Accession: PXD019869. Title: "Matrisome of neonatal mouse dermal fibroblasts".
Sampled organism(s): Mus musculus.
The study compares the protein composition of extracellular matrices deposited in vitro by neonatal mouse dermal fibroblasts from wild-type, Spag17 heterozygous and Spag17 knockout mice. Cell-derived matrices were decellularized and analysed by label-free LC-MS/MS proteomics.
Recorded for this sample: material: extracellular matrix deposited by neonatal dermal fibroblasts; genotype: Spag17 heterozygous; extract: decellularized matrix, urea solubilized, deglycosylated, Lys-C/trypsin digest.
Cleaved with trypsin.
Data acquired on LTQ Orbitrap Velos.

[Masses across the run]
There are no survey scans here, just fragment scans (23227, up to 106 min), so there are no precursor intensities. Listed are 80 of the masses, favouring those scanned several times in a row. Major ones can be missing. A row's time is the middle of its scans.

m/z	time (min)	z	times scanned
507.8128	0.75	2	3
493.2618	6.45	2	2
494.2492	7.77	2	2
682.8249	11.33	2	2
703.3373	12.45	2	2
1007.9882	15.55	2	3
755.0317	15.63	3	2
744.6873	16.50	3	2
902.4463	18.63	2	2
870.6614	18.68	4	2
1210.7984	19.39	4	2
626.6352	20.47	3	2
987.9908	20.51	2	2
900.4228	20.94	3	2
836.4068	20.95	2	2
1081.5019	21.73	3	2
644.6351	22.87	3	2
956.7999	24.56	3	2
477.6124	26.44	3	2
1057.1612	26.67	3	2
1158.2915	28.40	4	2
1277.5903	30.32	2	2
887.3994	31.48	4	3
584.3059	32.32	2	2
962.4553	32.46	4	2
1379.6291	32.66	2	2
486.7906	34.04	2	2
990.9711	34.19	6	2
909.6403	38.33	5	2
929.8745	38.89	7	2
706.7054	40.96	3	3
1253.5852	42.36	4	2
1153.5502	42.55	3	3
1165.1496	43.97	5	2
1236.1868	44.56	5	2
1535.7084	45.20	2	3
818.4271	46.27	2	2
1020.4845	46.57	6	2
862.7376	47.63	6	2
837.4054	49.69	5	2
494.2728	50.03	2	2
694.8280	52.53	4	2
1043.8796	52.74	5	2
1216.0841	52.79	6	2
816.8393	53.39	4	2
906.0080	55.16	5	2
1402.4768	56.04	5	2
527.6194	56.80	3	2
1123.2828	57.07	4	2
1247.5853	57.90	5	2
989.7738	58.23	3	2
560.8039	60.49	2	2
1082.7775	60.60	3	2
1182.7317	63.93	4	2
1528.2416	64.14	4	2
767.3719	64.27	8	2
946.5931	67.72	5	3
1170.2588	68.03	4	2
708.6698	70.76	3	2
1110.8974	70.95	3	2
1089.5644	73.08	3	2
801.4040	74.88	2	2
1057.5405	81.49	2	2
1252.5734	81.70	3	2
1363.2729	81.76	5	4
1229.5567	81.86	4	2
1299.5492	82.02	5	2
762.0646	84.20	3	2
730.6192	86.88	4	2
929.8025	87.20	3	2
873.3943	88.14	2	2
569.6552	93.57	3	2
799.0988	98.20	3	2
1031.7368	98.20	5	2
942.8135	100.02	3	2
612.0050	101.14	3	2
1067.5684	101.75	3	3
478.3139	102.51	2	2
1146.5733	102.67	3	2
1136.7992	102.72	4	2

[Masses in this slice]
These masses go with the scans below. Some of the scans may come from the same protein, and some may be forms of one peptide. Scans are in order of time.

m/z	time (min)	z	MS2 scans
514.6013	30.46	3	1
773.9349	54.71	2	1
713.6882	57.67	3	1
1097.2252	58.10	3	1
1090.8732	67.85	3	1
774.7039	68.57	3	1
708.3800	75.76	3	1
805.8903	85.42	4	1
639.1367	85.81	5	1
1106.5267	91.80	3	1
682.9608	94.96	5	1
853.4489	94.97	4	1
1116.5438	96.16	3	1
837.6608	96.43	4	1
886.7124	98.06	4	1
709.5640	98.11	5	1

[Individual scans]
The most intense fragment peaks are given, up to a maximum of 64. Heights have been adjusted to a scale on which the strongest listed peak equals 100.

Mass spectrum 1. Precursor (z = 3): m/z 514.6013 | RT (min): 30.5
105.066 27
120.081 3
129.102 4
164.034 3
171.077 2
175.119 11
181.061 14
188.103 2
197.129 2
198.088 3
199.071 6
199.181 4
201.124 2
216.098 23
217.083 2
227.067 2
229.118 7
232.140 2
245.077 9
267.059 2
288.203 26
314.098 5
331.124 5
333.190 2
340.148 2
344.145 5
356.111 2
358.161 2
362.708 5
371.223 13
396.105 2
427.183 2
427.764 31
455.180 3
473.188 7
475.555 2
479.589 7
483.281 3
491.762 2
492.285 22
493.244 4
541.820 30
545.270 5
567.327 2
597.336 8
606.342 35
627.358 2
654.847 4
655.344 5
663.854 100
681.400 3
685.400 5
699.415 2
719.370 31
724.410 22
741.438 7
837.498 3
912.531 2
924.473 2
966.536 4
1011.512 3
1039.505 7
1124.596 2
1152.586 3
Plausible peptides:
#1 SQDEVEIPARELR (confident, 99%)
Protein: Collagen alpha-1(XII) chain (Col12a1, Q60847)
Labelled peaks:
m/z 175.119: y1
m/z 288.203: y2
m/z 741.438: y6
m/z 371.223: y6 2+
m/z 427.764: y7 2+
m/z 492.285: y8 2+
m/z 541.820: y9 2+
m/z 606.342: y10 2+
m/z 663.854: y11 2+
m/z 216.098: b2
m/z 331.124: b3
m/z 627.358: y5-NH3
m/z 724.410: y6-NH3
m/z 362.708: y6-NH3 2+
m/z 837.498: y7-NH3
m/z 966.536: y8-NH3
m/z 483.281: y8-H2O 2+
m/z 597.336: y10-H2O 2+
m/z 654.847: y11-H2O 2+
m/z 655.344: y11-NH3 2+
m/z 719.370: y12-NH3 2+
m/z 198.088: b2-H2O
m/z 199.071: b2-NH3
m/z 314.098: b3-NH3
m/z 188.103: a2
m/z 201.124: int(EV-CO)
m/z 217.083: int(DE-CO)
m/z 227.067: int(DE-H2O)
m/z 229.118: int(EV)
m/z 245.077: int(DE)
m/z 340.148: int(EVE-H2O)
m/z 344.145: int(DEV)
m/z 358.161: int(EVE)
m/z 473.188: int(DEVE)
m/z 567.327: int(PAREL)

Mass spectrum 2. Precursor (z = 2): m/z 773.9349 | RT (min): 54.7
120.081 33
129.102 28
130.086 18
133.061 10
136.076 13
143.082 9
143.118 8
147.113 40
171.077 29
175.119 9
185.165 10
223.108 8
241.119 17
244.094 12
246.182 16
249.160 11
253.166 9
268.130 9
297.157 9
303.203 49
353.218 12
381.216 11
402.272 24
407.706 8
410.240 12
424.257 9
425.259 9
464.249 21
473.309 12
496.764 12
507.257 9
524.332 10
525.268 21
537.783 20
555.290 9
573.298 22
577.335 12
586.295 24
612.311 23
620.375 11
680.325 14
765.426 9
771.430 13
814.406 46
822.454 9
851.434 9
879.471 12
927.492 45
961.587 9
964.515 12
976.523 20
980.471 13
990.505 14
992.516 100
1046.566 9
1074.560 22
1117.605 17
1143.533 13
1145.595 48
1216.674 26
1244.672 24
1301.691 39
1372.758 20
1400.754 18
Plausible peptides:
#1 LRNSDVEIFAVGVK (confident, 99%)
Protein: Collagen alpha-1(XII) chain (Col12a1, Q60847)
Labelled peaks:
m/z 147.113: y1
m/z 246.182: y2
m/z 303.203: y3
m/z 402.272: y4
m/z 473.309: y5
m/z 620.375: y6
m/z 586.295: b5
m/z 814.406: b7
m/z 407.706: b7 2+
m/z 927.492: b8
m/z 464.249: b8 2+
m/z 1074.560: b9
m/z 537.783: b9 2+
m/z 1145.595: b10
m/z 573.298: b10 2+
m/z 1244.672: b11
m/z 1301.691: b12
m/z 1400.754: b13
m/z 129.102: y1-H2O
m/z 130.086: y1-NH3
m/z 253.166: b2-NH3
m/z 1046.566: a9
m/z 1117.605: a10
m/z 1216.674: a11
m/z 1372.758: a13
m/z 765.426: precursor-NH3 2+
m/z 120.081: immonium F

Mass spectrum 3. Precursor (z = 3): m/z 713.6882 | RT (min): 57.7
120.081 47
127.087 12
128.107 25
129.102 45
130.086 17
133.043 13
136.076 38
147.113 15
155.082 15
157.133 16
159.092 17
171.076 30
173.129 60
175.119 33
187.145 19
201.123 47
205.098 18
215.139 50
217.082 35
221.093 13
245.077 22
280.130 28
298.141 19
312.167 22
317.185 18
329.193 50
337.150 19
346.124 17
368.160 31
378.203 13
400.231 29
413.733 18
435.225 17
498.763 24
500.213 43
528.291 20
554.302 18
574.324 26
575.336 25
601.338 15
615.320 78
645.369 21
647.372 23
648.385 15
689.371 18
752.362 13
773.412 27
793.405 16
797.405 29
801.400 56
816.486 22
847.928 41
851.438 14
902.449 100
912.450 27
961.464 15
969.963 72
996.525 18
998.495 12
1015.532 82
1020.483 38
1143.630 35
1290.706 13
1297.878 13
Plausible peptides:
#1 VTDETTDSFKLTWSQAPGR (confident, 99%)
Protein: Collagen alpha-1(XII) chain (Col12a1, Q60847)
Labelled peaks:
m/z 175.119: y1
m/z 329.193: y3
m/z 400.231: y4
m/z 528.291: y5
m/z 615.320: y6
m/z 801.400: y7
m/z 902.449: y8
m/z 1015.532: y9
m/z 1143.630: y10
m/z 1290.706: y11
m/z 689.371: y12 2+
m/z 797.405: y14 2+
m/z 847.928: y15 2+
m/z 912.450: y16 2+
m/z 969.963: y17 2+
m/z 1020.483: y18 2+
m/z 201.123: b2
m/z 312.167: y3-NH3
m/z 298.141: b3-H2O
m/z 173.129: a2
m/z 127.087: int(PG-CO)
m/z 155.082: int(PG)
m/z 187.145: int(LT-CO)
m/z 215.139: int(LT)
m/z 217.082: int(TD)
m/z 245.077: int(DE)
m/z 346.124: int(TDE)
m/z 120.081: immonium F
m/z 159.092: immonium W

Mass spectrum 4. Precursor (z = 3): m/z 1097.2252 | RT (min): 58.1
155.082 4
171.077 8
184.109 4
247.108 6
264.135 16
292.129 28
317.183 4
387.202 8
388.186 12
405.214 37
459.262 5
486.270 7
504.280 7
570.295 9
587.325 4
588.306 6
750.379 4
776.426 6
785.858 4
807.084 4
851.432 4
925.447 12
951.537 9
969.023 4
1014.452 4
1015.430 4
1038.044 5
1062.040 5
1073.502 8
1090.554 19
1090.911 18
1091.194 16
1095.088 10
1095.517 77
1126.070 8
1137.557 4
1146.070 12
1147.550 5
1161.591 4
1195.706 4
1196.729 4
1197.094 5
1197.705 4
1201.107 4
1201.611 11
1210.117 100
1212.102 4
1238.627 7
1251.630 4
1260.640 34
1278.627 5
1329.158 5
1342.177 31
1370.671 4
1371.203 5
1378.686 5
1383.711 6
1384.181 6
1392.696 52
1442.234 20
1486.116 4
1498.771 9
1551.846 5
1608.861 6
Plausible peptides:
#1 QYLVTYTPAAGGETQEVTVRGDTTTTMLRK as its M+2 isotope (probable, 90%)
Protein: Collagen alpha-1(XII) chain (Col12a1, Q60847)
Labelled peaks:
m/z 951.537: y8
m/z 1062.040: y19 2+
m/z 1090.554: y20 2+
m/z 1126.070: y21 2+
m/z 1161.591: y22 2+
m/z 1210.117: y23 2+
m/z 1260.640: y24 2+
m/z 1342.177: y25 2+
m/z 1392.696: y26 2+
m/z 1442.234: y27 2+
m/z 1498.771: y28 2+
m/z 292.129: b2
m/z 405.214: b3
m/z 504.280: b4
m/z 1201.107: y23-H2O 2+
m/z 1201.611: y23-NH3 2+
m/z 1251.630: y24-H2O 2+
m/z 1384.181: y26-NH3 2+
m/z 387.202: b3-H2O
m/z 388.186: b3-NH3
m/z 486.270: b4-H2O
m/z 587.325: b5-H2O
m/z 588.306: b5-NH3
m/z 750.379: b6-H2O
m/z 851.432: b7-H2O
m/z 264.135: a2

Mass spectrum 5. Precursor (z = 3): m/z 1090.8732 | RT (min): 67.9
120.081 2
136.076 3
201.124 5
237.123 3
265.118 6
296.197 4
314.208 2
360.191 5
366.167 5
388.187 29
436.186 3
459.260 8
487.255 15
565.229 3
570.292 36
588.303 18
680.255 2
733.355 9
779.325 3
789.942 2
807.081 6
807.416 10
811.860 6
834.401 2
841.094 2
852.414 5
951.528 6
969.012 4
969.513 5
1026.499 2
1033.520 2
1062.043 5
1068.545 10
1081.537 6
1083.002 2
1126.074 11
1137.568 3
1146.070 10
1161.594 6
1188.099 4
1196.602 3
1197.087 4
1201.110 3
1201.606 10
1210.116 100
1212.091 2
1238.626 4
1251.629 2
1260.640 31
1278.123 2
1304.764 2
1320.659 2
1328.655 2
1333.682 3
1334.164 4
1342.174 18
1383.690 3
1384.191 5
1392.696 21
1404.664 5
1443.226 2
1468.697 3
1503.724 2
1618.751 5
Plausible peptides:
#1 [Gln->pyro-Glu]-QYLVTYTPAAGGETQEVTVRGDTTTTMLRK (probable, 90%)
Protein: Collagen alpha-1(XII) chain (Col12a1, Q60847)
Labelled peaks:
m/z 951.528: y8
m/z 789.942: y14 2+
m/z 969.012: y17 2+
m/z 1062.043: y19 2+
m/z 1126.074: y21 2+
m/z 1161.594: y22 2+
m/z 1210.116: y23 2+
m/z 1260.640: y24 2+
m/z 1342.174: y25 2+
m/z 1392.696: y26 2+
m/z 388.187: b3
m/z 487.255: b4
m/z 588.303: b5
m/z 852.414: b7
m/z 1201.110: y23-H2O 2+
m/z 1201.606: y23-NH3 2+
m/z 1251.629: y24-H2O 2+
m/z 1383.690: y26-H2O 2+
m/z 1384.191: y26-NH3 2+
m/z 570.292: b5-H2O
m/z 733.355: b6-H2O
m/z 834.401: b7-H2O
m/z 360.191: a3
m/z 459.260: a4
m/z 201.124: int(VT)
m/z 237.123: int(TY-CO)
m/z 265.118: int(TY)
m/z 296.197: int(LVT-H2O)
m/z 314.208: int(LVT)
m/z 366.167: int(TYT)
m/z 136.076: immonium Y
m/z 969.513: y17 2+ isotope

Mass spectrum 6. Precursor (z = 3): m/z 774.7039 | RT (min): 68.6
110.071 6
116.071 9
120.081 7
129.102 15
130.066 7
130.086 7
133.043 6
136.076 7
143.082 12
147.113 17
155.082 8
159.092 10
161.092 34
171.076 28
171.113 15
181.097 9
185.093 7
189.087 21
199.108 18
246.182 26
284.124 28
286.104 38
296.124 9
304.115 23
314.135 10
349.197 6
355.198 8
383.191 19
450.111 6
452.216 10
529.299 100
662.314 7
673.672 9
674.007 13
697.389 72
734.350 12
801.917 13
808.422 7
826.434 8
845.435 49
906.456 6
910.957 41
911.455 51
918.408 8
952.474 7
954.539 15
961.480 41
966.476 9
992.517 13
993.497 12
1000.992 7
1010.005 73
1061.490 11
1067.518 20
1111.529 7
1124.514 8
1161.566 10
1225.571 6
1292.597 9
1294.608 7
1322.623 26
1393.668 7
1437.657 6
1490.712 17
Plausible peptides:
#1 TSDPTMSSFRVTWEPAPGEVK (confident, 99%)
Protein: Collagen alpha-1(XII) chain (Col12a1, Q60847)
Labelled peaks:
m/z 147.113: y1
m/z 246.182: y2
m/z 529.299: y5
m/z 697.389: y7
m/z 349.197: y7 2+
m/z 826.434: y8
m/z 801.917: y14 2+
m/z 845.435: y15 2+
m/z 910.957: y16 2+
m/z 961.480: y17 2+
m/z 1010.005: y18 2+
m/z 673.672: y18 3+
m/z 1067.518: y19 2+
m/z 189.087: b2
m/z 304.115: b3
m/z 129.102: y1-H2O
m/z 130.086: y1-NH3
m/z 808.422: y8-H2O
m/z 952.474: y17-H2O 2+
m/z 1000.992: y18-H2O 2+
m/z 171.076: b2-H2O
m/z 286.104: b3-H2O
m/z 1292.597: b12-H2O
m/z 161.092: a2
m/z 1161.566: precursor 2+
m/z 155.082: int(PG)
m/z 171.113: int(PT-CO)
m/z 181.097: int(PT-H2O)
m/z 199.108: int(PT)
m/z 284.124: int(PGE)
m/z 296.124: int(DPT-H2O)
m/z 314.135: int(DPT)
m/z 383.191: int(PGEV)
m/z 452.216: int(PAPGE)
m/z 120.081: immonium F
m/z 159.092: immonium W
m/z 674.007: y18 3+ isotope
m/z 911.455: y16 2+ isotope

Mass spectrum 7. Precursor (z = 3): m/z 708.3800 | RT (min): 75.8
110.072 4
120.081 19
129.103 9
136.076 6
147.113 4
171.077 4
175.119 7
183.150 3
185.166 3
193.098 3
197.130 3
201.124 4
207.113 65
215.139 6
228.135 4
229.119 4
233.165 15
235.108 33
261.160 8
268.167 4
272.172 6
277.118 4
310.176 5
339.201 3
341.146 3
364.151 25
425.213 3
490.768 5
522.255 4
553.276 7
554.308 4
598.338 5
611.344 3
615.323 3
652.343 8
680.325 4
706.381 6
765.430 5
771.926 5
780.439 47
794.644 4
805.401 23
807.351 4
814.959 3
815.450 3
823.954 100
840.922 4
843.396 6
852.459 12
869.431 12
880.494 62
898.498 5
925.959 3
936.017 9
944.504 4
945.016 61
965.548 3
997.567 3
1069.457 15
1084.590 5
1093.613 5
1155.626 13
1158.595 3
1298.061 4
Plausible peptides:
#1 SFEISPNRVQISLVQYSR (confident, 99%)
Protein: Collagen alpha-1(XII) chain (Col12a1, Q60847)
Labelled peaks:
m/z 175.119: y1
m/z 425.213: y3
m/z 553.276: y4
m/z 652.343: y5
m/z 765.430: y6
m/z 852.459: y7
m/z 965.548: y8
m/z 780.439: y13 2+
m/z 823.954: y14 2+
m/z 880.494: y15 2+
m/z 945.016: y16 2+
m/z 235.108: b2
m/z 364.151: b3
m/z 1158.595: b10
m/z 771.926: y13-NH3 2+
m/z 936.017: y16-H2O 2+
m/z 207.113: a2
m/z 201.124: int(IS)
m/z 228.135: int(VQ)
m/z 277.118: int(FE)
m/z 120.081: immonium F
m/z 136.076: immonium Y
Likely co-fragmented peptide: GREYSVDFDIVYGTPDYK (3+, m/z 708.67): y1 147.113, y2 310.176, y4 522.255, y6 680.325, y7 843.396, b9 1069.457

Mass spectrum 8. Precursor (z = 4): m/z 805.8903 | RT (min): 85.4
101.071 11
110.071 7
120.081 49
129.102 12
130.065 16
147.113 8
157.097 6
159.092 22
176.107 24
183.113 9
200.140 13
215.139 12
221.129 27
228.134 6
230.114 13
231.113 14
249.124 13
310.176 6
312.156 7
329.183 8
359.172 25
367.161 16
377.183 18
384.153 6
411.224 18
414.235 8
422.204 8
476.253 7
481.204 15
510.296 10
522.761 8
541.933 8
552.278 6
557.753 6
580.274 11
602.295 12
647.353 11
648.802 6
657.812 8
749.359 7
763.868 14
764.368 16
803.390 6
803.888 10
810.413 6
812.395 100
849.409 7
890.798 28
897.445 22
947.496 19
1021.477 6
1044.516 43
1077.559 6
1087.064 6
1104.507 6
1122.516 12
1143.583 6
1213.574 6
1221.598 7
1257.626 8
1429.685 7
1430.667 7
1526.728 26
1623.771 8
Plausible peptides:
#1 FTQVTANSFKAEWSPPGDNVFSYHVTYK (confident, 99%)
Protein: Collagen alpha-1(XII) chain (Col12a1, Q60847)
Labelled peaks:
m/z 147.113: y1
m/z 310.176: y2
m/z 411.224: y3
m/z 510.296: y4
m/z 647.353: y5
m/z 810.413: y6
m/z 897.445: y7
m/z 1044.516: y8
m/z 522.761: y8 2+
m/z 1143.583: y9
m/z 1257.626: y10
m/z 1429.685: y12
m/z 1526.728: y13
m/z 763.868: y13 2+
m/z 1623.771: y14
m/z 812.395: y14 2+
m/z 541.933: y14 3+
m/z 249.124: b2
m/z 377.183: b3
m/z 476.253: b4
m/z 849.409: b8
m/z 129.102: y1-H2O
m/z 803.390: y14-H2O 2+
m/z 803.888: y14-NH3 2+
m/z 231.113: b2-H2O
m/z 359.172: b3-H2O
m/z 221.129: a2
m/z 200.140: int(KA)
m/z 228.134: int(QV)
m/z 230.114: int(TQ)
m/z 329.183: int(TQV)
m/z 367.161: int(PPGD)
m/z 384.153: int(PGDN)
m/z 481.204: int(PPGDN)
m/z 580.274: int(PPGDNV)
m/z 101.071: immonium Q
m/z 110.071: immonium H
m/z 120.081: immonium F
m/z 159.092: immonium W
m/z 764.368: y13 2+ isotope

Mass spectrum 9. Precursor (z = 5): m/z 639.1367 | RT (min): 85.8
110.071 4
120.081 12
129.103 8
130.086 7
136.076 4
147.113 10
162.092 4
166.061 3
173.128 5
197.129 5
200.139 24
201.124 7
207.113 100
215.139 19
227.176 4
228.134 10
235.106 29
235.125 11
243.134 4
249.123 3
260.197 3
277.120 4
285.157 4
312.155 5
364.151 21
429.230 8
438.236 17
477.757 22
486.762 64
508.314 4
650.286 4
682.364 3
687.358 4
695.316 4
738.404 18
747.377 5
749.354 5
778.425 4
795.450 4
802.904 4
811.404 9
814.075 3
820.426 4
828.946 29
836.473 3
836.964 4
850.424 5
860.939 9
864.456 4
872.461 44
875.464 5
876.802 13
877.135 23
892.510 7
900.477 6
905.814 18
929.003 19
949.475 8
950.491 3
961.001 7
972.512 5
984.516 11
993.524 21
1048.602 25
Plausible peptides:
#1 SFEISPNRVQISLVQYSRDPHTEFTLK (confident, 99%)
Protein: Collagen alpha-1(XII) chain (Col12a1, Q60847)
Labelled peaks:
m/z 147.113: y1
m/z 260.197: y2
m/z 508.314: y4
m/z 738.404: y6
m/z 875.464: y7
m/z 438.236: y7 2+
m/z 972.512: y8
m/z 486.762: y8 2+
m/z 747.377: y12 2+
m/z 811.404: y13 2+
m/z 860.939: y14 2+
m/z 961.001: y16 2+
m/z 876.802: y22 3+
m/z 905.814: y23 3+
m/z 235.106: b2
m/z 364.151: b3
m/z 129.103: y1-H2O
m/z 130.086: y1-NH3
m/z 429.230: y7-H2O 2+
m/z 477.757: y8-H2O 2+
m/z 207.113: a2
m/z 173.128: int(IS-CO)
m/z 197.129: int(TL-H2O)
m/z 200.139: int(VQ-CO)
m/z 201.124: int(IS)
m/z 215.139: int(TL)
m/z 228.134: int(VQ)
m/z 243.134: int(EI)
m/z 249.123: int(FT)
m/z 277.120: int(FE)
m/z 110.071: immonium H
m/z 120.081: immonium F
m/z 136.076: immonium Y
m/z 877.135: y22 3+ isotope

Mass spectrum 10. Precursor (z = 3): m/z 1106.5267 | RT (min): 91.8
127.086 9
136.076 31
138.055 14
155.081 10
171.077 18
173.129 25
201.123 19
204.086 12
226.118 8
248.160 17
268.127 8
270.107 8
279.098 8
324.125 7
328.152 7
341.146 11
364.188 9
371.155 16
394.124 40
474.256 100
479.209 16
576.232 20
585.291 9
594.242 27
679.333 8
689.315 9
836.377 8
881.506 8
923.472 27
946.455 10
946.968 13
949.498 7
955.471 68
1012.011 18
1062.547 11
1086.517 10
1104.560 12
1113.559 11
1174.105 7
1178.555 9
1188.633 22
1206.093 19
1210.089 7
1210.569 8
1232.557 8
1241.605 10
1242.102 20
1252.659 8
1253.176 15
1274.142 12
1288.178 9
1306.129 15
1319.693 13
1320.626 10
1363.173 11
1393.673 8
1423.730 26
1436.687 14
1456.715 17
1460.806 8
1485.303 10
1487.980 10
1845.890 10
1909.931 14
Plausible peptides:
#1 SLYDDIEAGETTLPGDAIHTM[Oxidation]IENLQPETK (probable, 90%)
Protein: Collagen alpha-1(XII) chain (Col12a1, Q60847)
Labelled peaks:
m/z 248.160: y2
m/z 474.256: y4
m/z 1456.715: y12
m/z 1909.931: y17
m/z 955.471: y17 2+
m/z 1012.011: y18 2+
m/z 1062.547: y19 2+
m/z 1206.093: y22 2+
m/z 1241.605: y23 2+
m/z 1306.129: y24 2+
m/z 201.123: b2
m/z 364.188: b3
m/z 479.209: b4
m/z 594.242: b5
m/z 836.377: b7
m/z 585.291: y5-NH3
m/z 923.472: y17-CH4SO 2+
m/z 946.455: y17-H2O 2+
m/z 946.968: y17-NH3 2+
m/z 1104.560: y20-NH3 2+
m/z 576.232: b5-H2O
m/z 689.315: b6-H2O
m/z 173.129: a2
m/z 127.086: int(PG-CO)
m/z 155.081: int(PG)
m/z 226.118: int(QP)
m/z 270.107: int(PGD)
m/z 279.098: int(YD)
m/z 328.152: int(PET)
m/z 341.146: int(PGDA)
m/z 394.124: int(YDD)
m/z 136.076: immonium Y
m/z 1242.102: y23 2+ isotope

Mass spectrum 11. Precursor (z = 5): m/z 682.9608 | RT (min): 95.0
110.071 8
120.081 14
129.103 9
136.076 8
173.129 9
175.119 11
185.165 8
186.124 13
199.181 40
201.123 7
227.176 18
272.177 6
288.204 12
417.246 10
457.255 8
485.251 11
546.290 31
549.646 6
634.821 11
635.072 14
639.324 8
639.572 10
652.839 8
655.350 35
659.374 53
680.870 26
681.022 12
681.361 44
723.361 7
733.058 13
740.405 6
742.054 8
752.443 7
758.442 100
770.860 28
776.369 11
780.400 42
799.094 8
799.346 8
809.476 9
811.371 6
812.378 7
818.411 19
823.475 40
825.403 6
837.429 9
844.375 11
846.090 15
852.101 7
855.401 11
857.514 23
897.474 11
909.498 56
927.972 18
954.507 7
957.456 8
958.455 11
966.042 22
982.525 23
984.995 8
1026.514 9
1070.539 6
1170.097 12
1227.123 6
Plausible peptides:
#1 VTFHPTGDDRRLGELVLGPYDNTVVLEELR (confident, 99%)
Protein: Collagen alpha-1(XII) chain (Col12a1, Q60847)
Labelled peaks:
m/z 175.119: y1
m/z 288.204: y2
m/z 417.246: y3
m/z 546.290: y4
m/z 659.374: y5
m/z 758.442: y6
m/z 857.514: y7
m/z 201.123: b2
m/z 485.251: b4
m/z 855.401: b8
m/z 897.474: b16 2+
m/z 982.525: b18 2+
m/z 655.350: b18 3+
m/z 742.054: b20 3+
m/z 1170.097: b21 2+
m/z 780.400: b21 3+
m/z 1227.123: b22 2+
m/z 818.411: b22 3+
m/z 852.101: b23 3+
m/z 173.129: a2
m/z 457.255: a4
m/z 110.071: immonium H
m/z 120.081: immonium F
m/z 136.076: immonium Y

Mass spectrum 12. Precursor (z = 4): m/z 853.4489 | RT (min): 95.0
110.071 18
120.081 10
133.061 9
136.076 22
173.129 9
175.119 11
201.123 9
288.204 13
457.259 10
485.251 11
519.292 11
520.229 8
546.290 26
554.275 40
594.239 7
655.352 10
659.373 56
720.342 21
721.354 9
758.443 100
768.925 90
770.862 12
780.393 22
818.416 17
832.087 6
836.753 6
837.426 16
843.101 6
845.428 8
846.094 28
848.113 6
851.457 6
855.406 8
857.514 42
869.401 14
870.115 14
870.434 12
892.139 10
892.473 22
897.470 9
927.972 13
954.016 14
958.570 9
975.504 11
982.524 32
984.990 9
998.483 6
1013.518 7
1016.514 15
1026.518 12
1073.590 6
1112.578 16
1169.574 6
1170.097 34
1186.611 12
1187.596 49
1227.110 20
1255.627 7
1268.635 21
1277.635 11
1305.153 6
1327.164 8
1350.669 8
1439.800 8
Same neutral mass as scan 11, in a different charge state and at about the same time. The peaks in common include scan 11's b22 2+, b22 3+, y1, y2, y4, y5, y6 and y7.
Plausible peptides:
#1 VTFHPTGDDRRLGELVLGPYDNTVVLEELR (confident, 99%)
Protein: Collagen alpha-1(XII) chain (Col12a1, Q60847)
Labelled peaks:
m/z 175.119: y1
m/z 288.204: y2
m/z 546.290: y4
m/z 659.373: y5
m/z 758.443: y6
m/z 857.514: y7
m/z 958.570: y8
m/z 201.123: b2
m/z 485.251: b4
m/z 855.406: b8
m/z 897.470: b16 2+
m/z 954.016: b17 2+
m/z 982.524: b18 2+
m/z 655.352: b18 3+
m/z 1112.578: b20 2+
m/z 1170.097: b21 2+
m/z 780.393: b21 3+
m/z 1227.110: b22 2+
m/z 818.416: b22 3+
m/z 1277.635: b23 2+
m/z 1327.164: b24 2+
m/z 1268.635: b23-H2O 2+
m/z 173.129: a2
m/z 457.259: a4
m/z 110.071: immonium H
m/z 120.081: immonium F
m/z 136.076: immonium Y

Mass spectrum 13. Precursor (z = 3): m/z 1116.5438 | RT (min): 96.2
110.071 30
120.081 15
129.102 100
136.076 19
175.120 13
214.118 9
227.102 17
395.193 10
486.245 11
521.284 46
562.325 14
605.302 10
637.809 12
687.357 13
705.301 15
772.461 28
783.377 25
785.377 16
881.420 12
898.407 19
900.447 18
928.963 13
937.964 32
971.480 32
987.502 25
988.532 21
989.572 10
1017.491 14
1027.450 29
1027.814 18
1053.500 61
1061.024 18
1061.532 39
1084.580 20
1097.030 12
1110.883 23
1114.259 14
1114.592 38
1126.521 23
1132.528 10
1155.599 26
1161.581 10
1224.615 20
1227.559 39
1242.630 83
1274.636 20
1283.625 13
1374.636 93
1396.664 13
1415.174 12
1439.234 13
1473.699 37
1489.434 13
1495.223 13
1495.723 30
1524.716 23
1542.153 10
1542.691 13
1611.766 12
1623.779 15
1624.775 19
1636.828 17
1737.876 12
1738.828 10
Plausible peptides:
#1 DAVRSELEAIASPPAETHVFTVEDFDAFQR (confident, 99%)
Protein: Collagen alpha-1(XII) chain (Col12a1, Q60847)
Labelled peaks:
m/z 175.120: y1
m/z 521.284: y4
m/z 783.377: y6
m/z 898.407: y7
m/z 1027.450: y8
m/z 1126.521: y9
m/z 1227.559: y10
m/z 1374.636: y11
m/z 1473.699: y12
m/z 1053.500: y18 2+
m/z 1097.030: y19 2+
m/z 1132.528: y20 2+
m/z 1224.615: y22 2+
m/z 900.447: b8
m/z 971.480: b9
m/z 486.245: b9 2+
m/z 1084.580: b10
m/z 1155.599: b11
m/z 1242.630: b12
m/z 1636.828: b16
m/z 1737.876: b17
m/z 937.964: b18 2+
m/z 987.502: b19 2+
m/z 1061.024: b20 2+
m/z 928.963: b18-H2O 2+
m/z 1274.636: b24-NH3 2+
m/z 1110.883: precursor-NH3 3+
m/z 395.193: int(PPAE)
m/z 110.071: immonium H
m/z 120.081: immonium F
m/z 1061.532: b20 2+ isotope
Likely co-fragmented peptide: DLKPETDYVVNVYSVVEDEYSEPLKGTEK (3+, m/z 1115.88): y7 772.461, y9 988.532, y13 1524.716, y14 1623.779

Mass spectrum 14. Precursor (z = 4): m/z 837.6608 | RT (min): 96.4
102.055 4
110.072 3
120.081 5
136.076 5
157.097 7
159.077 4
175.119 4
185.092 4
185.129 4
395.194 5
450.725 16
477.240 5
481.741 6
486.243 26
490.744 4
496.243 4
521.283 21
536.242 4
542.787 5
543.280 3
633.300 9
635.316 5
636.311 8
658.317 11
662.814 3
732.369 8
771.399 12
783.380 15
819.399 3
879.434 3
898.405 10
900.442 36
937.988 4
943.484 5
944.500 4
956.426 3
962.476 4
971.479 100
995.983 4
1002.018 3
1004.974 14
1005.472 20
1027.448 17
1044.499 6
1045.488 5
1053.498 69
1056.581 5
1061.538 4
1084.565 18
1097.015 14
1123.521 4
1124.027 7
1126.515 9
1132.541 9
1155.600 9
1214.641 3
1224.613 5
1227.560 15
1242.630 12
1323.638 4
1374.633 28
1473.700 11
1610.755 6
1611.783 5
The same neutral mass as scan 13, in a different charge state and at about the same time. Shared peaks include that scan's y8, y9, y10, y11, y12, y18 2+, y19 2+ and y20 2+.
Plausible peptides:
#1 DAVRSELEAIASPPAETHVFTVEDFDAFQR (confident, 99%)
Protein: Collagen alpha-1(XII) chain (Col12a1, Q60847)
Labelled peaks:
m/z 175.119: y1
m/z 521.283: y4
m/z 636.311: y5
m/z 783.380: y6
m/z 898.405: y7
m/z 1027.448: y8
m/z 1126.515: y9
m/z 1227.560: y10
m/z 1374.633: y11
m/z 1473.700: y12
m/z 1610.755: y13
m/z 1004.974: y17 2+
m/z 1053.498: y18 2+
m/z 1097.015: y19 2+
m/z 1132.541: y20 2+
m/z 658.317: b6
m/z 771.399: b7
m/z 900.442: b8
m/z 450.725: b8 2+
m/z 971.479: b9
m/z 486.243: b9 2+
m/z 1084.565: b10
m/z 542.787: b10 2+
m/z 1155.600: b11
m/z 1242.630: b12
m/z 1044.499: y18-H2O 2+
m/z 1123.521: y20-H2O 2+
m/z 1124.027: y20-NH3 2+
m/z 477.240: b9-H2O 2+
m/z 159.077: a2
m/z 943.484: a9
m/z 1214.641: a12
m/z 157.097: int(SP-CO)
m/z 185.092: int(SP)
m/z 185.129: int(AI)
m/z 395.194: int(PPAE)
m/z 496.243: int(PPAET)
m/z 536.242: int(PAETH)
m/z 633.300: int(PPAETH)
m/z 635.316: int(PAETHV)
m/z 102.055: immonium E
m/z 110.072: immonium H
m/z 120.081: immonium F
m/z 1005.472: y17 2+ isotope

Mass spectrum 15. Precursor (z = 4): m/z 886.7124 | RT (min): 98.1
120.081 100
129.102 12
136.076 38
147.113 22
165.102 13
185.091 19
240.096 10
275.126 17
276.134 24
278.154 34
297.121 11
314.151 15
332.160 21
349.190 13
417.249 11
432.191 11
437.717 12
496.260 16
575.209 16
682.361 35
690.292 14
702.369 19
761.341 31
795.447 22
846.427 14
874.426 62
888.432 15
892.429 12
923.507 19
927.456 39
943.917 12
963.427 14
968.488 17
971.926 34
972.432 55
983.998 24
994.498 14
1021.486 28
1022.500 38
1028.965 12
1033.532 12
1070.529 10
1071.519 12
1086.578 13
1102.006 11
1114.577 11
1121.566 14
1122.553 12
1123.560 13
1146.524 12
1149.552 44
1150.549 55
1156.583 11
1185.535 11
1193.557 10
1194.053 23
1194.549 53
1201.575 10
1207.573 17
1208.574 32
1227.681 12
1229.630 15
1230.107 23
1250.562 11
Plausible peptides:
#1 HHALSVGPQTTTLNVRDLTADTEYQISVFAMK (probable, 90%)
Protein: Collagen alpha-1(XII) chain (Col12a1, Q60847)
Labelled peaks:
m/z 147.113: y1
m/z 278.154: y2
m/z 349.190: y3
m/z 496.260: y4
m/z 682.361: y6
m/z 795.447: y7
m/z 923.507: y8
m/z 1086.578: y9
m/z 994.498: y17 2+
m/z 275.126: b2
m/z 702.369: b7
m/z 1114.577: b21 2+
m/z 1229.630: b23 2+
m/z 129.102: y1-H2O
m/z 332.160: y3-NH3
m/z 1156.583: b22-NH3 2+
m/z 120.081: immonium F
m/z 136.076: immonium Y

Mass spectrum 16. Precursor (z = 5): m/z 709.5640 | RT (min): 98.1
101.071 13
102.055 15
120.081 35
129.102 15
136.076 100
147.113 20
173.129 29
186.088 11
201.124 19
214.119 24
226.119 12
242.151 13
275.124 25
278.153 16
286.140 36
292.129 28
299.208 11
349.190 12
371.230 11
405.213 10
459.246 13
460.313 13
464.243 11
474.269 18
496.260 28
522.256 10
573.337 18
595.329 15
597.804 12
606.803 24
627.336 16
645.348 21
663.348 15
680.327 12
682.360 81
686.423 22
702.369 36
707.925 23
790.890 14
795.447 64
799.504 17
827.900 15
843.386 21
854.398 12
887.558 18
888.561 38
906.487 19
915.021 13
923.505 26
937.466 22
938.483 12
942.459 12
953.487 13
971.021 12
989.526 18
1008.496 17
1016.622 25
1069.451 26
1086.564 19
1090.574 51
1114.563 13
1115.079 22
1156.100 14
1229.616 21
Same neutral mass as scan 15, in a different charge state and at about the same time. Shared peaks include that scan's y1, y2, y3, y4, y6, y7, y8 and y9.
Plausible peptides:
#1 HHALSVGPQTTTLNVRDLTADTEYQISVFAMK (confident, 99%)
Protein: Collagen alpha-1(XII) chain (Col12a1, Q60847)
Labelled peaks:
m/z 147.113: y1
m/z 278.153: y2
m/z 349.190: y3
m/z 496.260: y4
m/z 595.329: y5
m/z 682.360: y6
m/z 795.447: y7
m/z 923.505: y8
m/z 1086.564: y9
m/z 1090.574: y30 3+
m/z 275.124: b2
m/z 459.246: b4
m/z 645.348: b6
m/z 702.369: b7
m/z 464.243: b9 2+
m/z 971.021: b18 2+
m/z 1114.563: b21 2+
m/z 1229.616: b23 2+
m/z 129.102: y1-H2O
m/z 906.487: y8-NH3
m/z 627.336: b6-H2O
m/z 606.803: b12-H2O 2+
m/z 663.348: b13-H2O 2+
m/z 1156.100: b22-H2O 2+
m/z 173.129: int(LS-CO)
m/z 201.124: int(LS)
m/z 214.119: int(NV)
m/z 226.119: int(PQ)
m/z 242.151: int(QI)
m/z 292.129: int(YQ)
m/z 371.230: int(ALSV)
m/z 405.213: int(YQI)
m/z 101.071: immonium Q
m/z 102.055: immonium E
m/z 120.081: immonium F
m/z 136.076: immonium Y

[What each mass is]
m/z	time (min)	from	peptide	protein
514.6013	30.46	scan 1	SQDEVEIPARELR	Col12a1
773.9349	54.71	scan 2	LRNSDVEIFAVGVK	Col12a1
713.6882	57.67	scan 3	VTDETTDSFKLTWSQAPGR	Col12a1
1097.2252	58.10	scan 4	QYLVTYTPAAGGETQEVTVRGDTTTTMLRK as its M+2 isotope	Col12a1
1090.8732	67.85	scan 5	[Gln->pyro-Glu]-QYLVTYTPAAGGETQEVTVRGDTTTTMLRK	Col12a1
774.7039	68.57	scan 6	TSDPTMSSFRVTWEPAPGEVK	Col12a1
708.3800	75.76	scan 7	SFEISPNRVQISLVQYSR	Col12a1
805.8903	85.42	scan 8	FTQVTANSFKAEWSPPGDNVFSYHVTYK	Col12a1
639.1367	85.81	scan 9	SFEISPNRVQISLVQYSRDPHTEFTLK	Col12a1
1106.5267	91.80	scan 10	SLYDDIEAGETTLPGDAIHTM[Oxidation]IENLQPETK	Col12a1
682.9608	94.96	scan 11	VTFHPTGDDRRLGELVLGPYDNTVVLEELR	Col12a1
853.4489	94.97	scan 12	VTFHPTGDDRRLGELVLGPYDNTVVLEELR	Col12a1
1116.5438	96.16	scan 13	DAVRSELEAIASPPAETHVFTVEDFDAFQR	Col12a1
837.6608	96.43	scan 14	DAVRSELEAIASPPAETHVFTVEDFDAFQR	Col12a1
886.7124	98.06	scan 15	HHALSVGPQTTTLNVRDLTADTEYQISVFAMK	Col12a1
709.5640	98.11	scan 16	HHALSVGPQTTTLNVRDLTADTEYQISVFAMK	Col12a1

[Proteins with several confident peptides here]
- Scans 1, 2, 3, 4, 5, 6, 7, 8, 9, 10, 11, 12, 13, 14, 15 and 16: 12 peptides of Collagen alpha-1(XII) chain (Col12a1, Q60847). These scans cover residues 253-265, 377-408, 469-495, 564-607, 640-667, 731-749, 843-872, 941-970, 1095-1115 and 1119-1148 of its 3120 residues.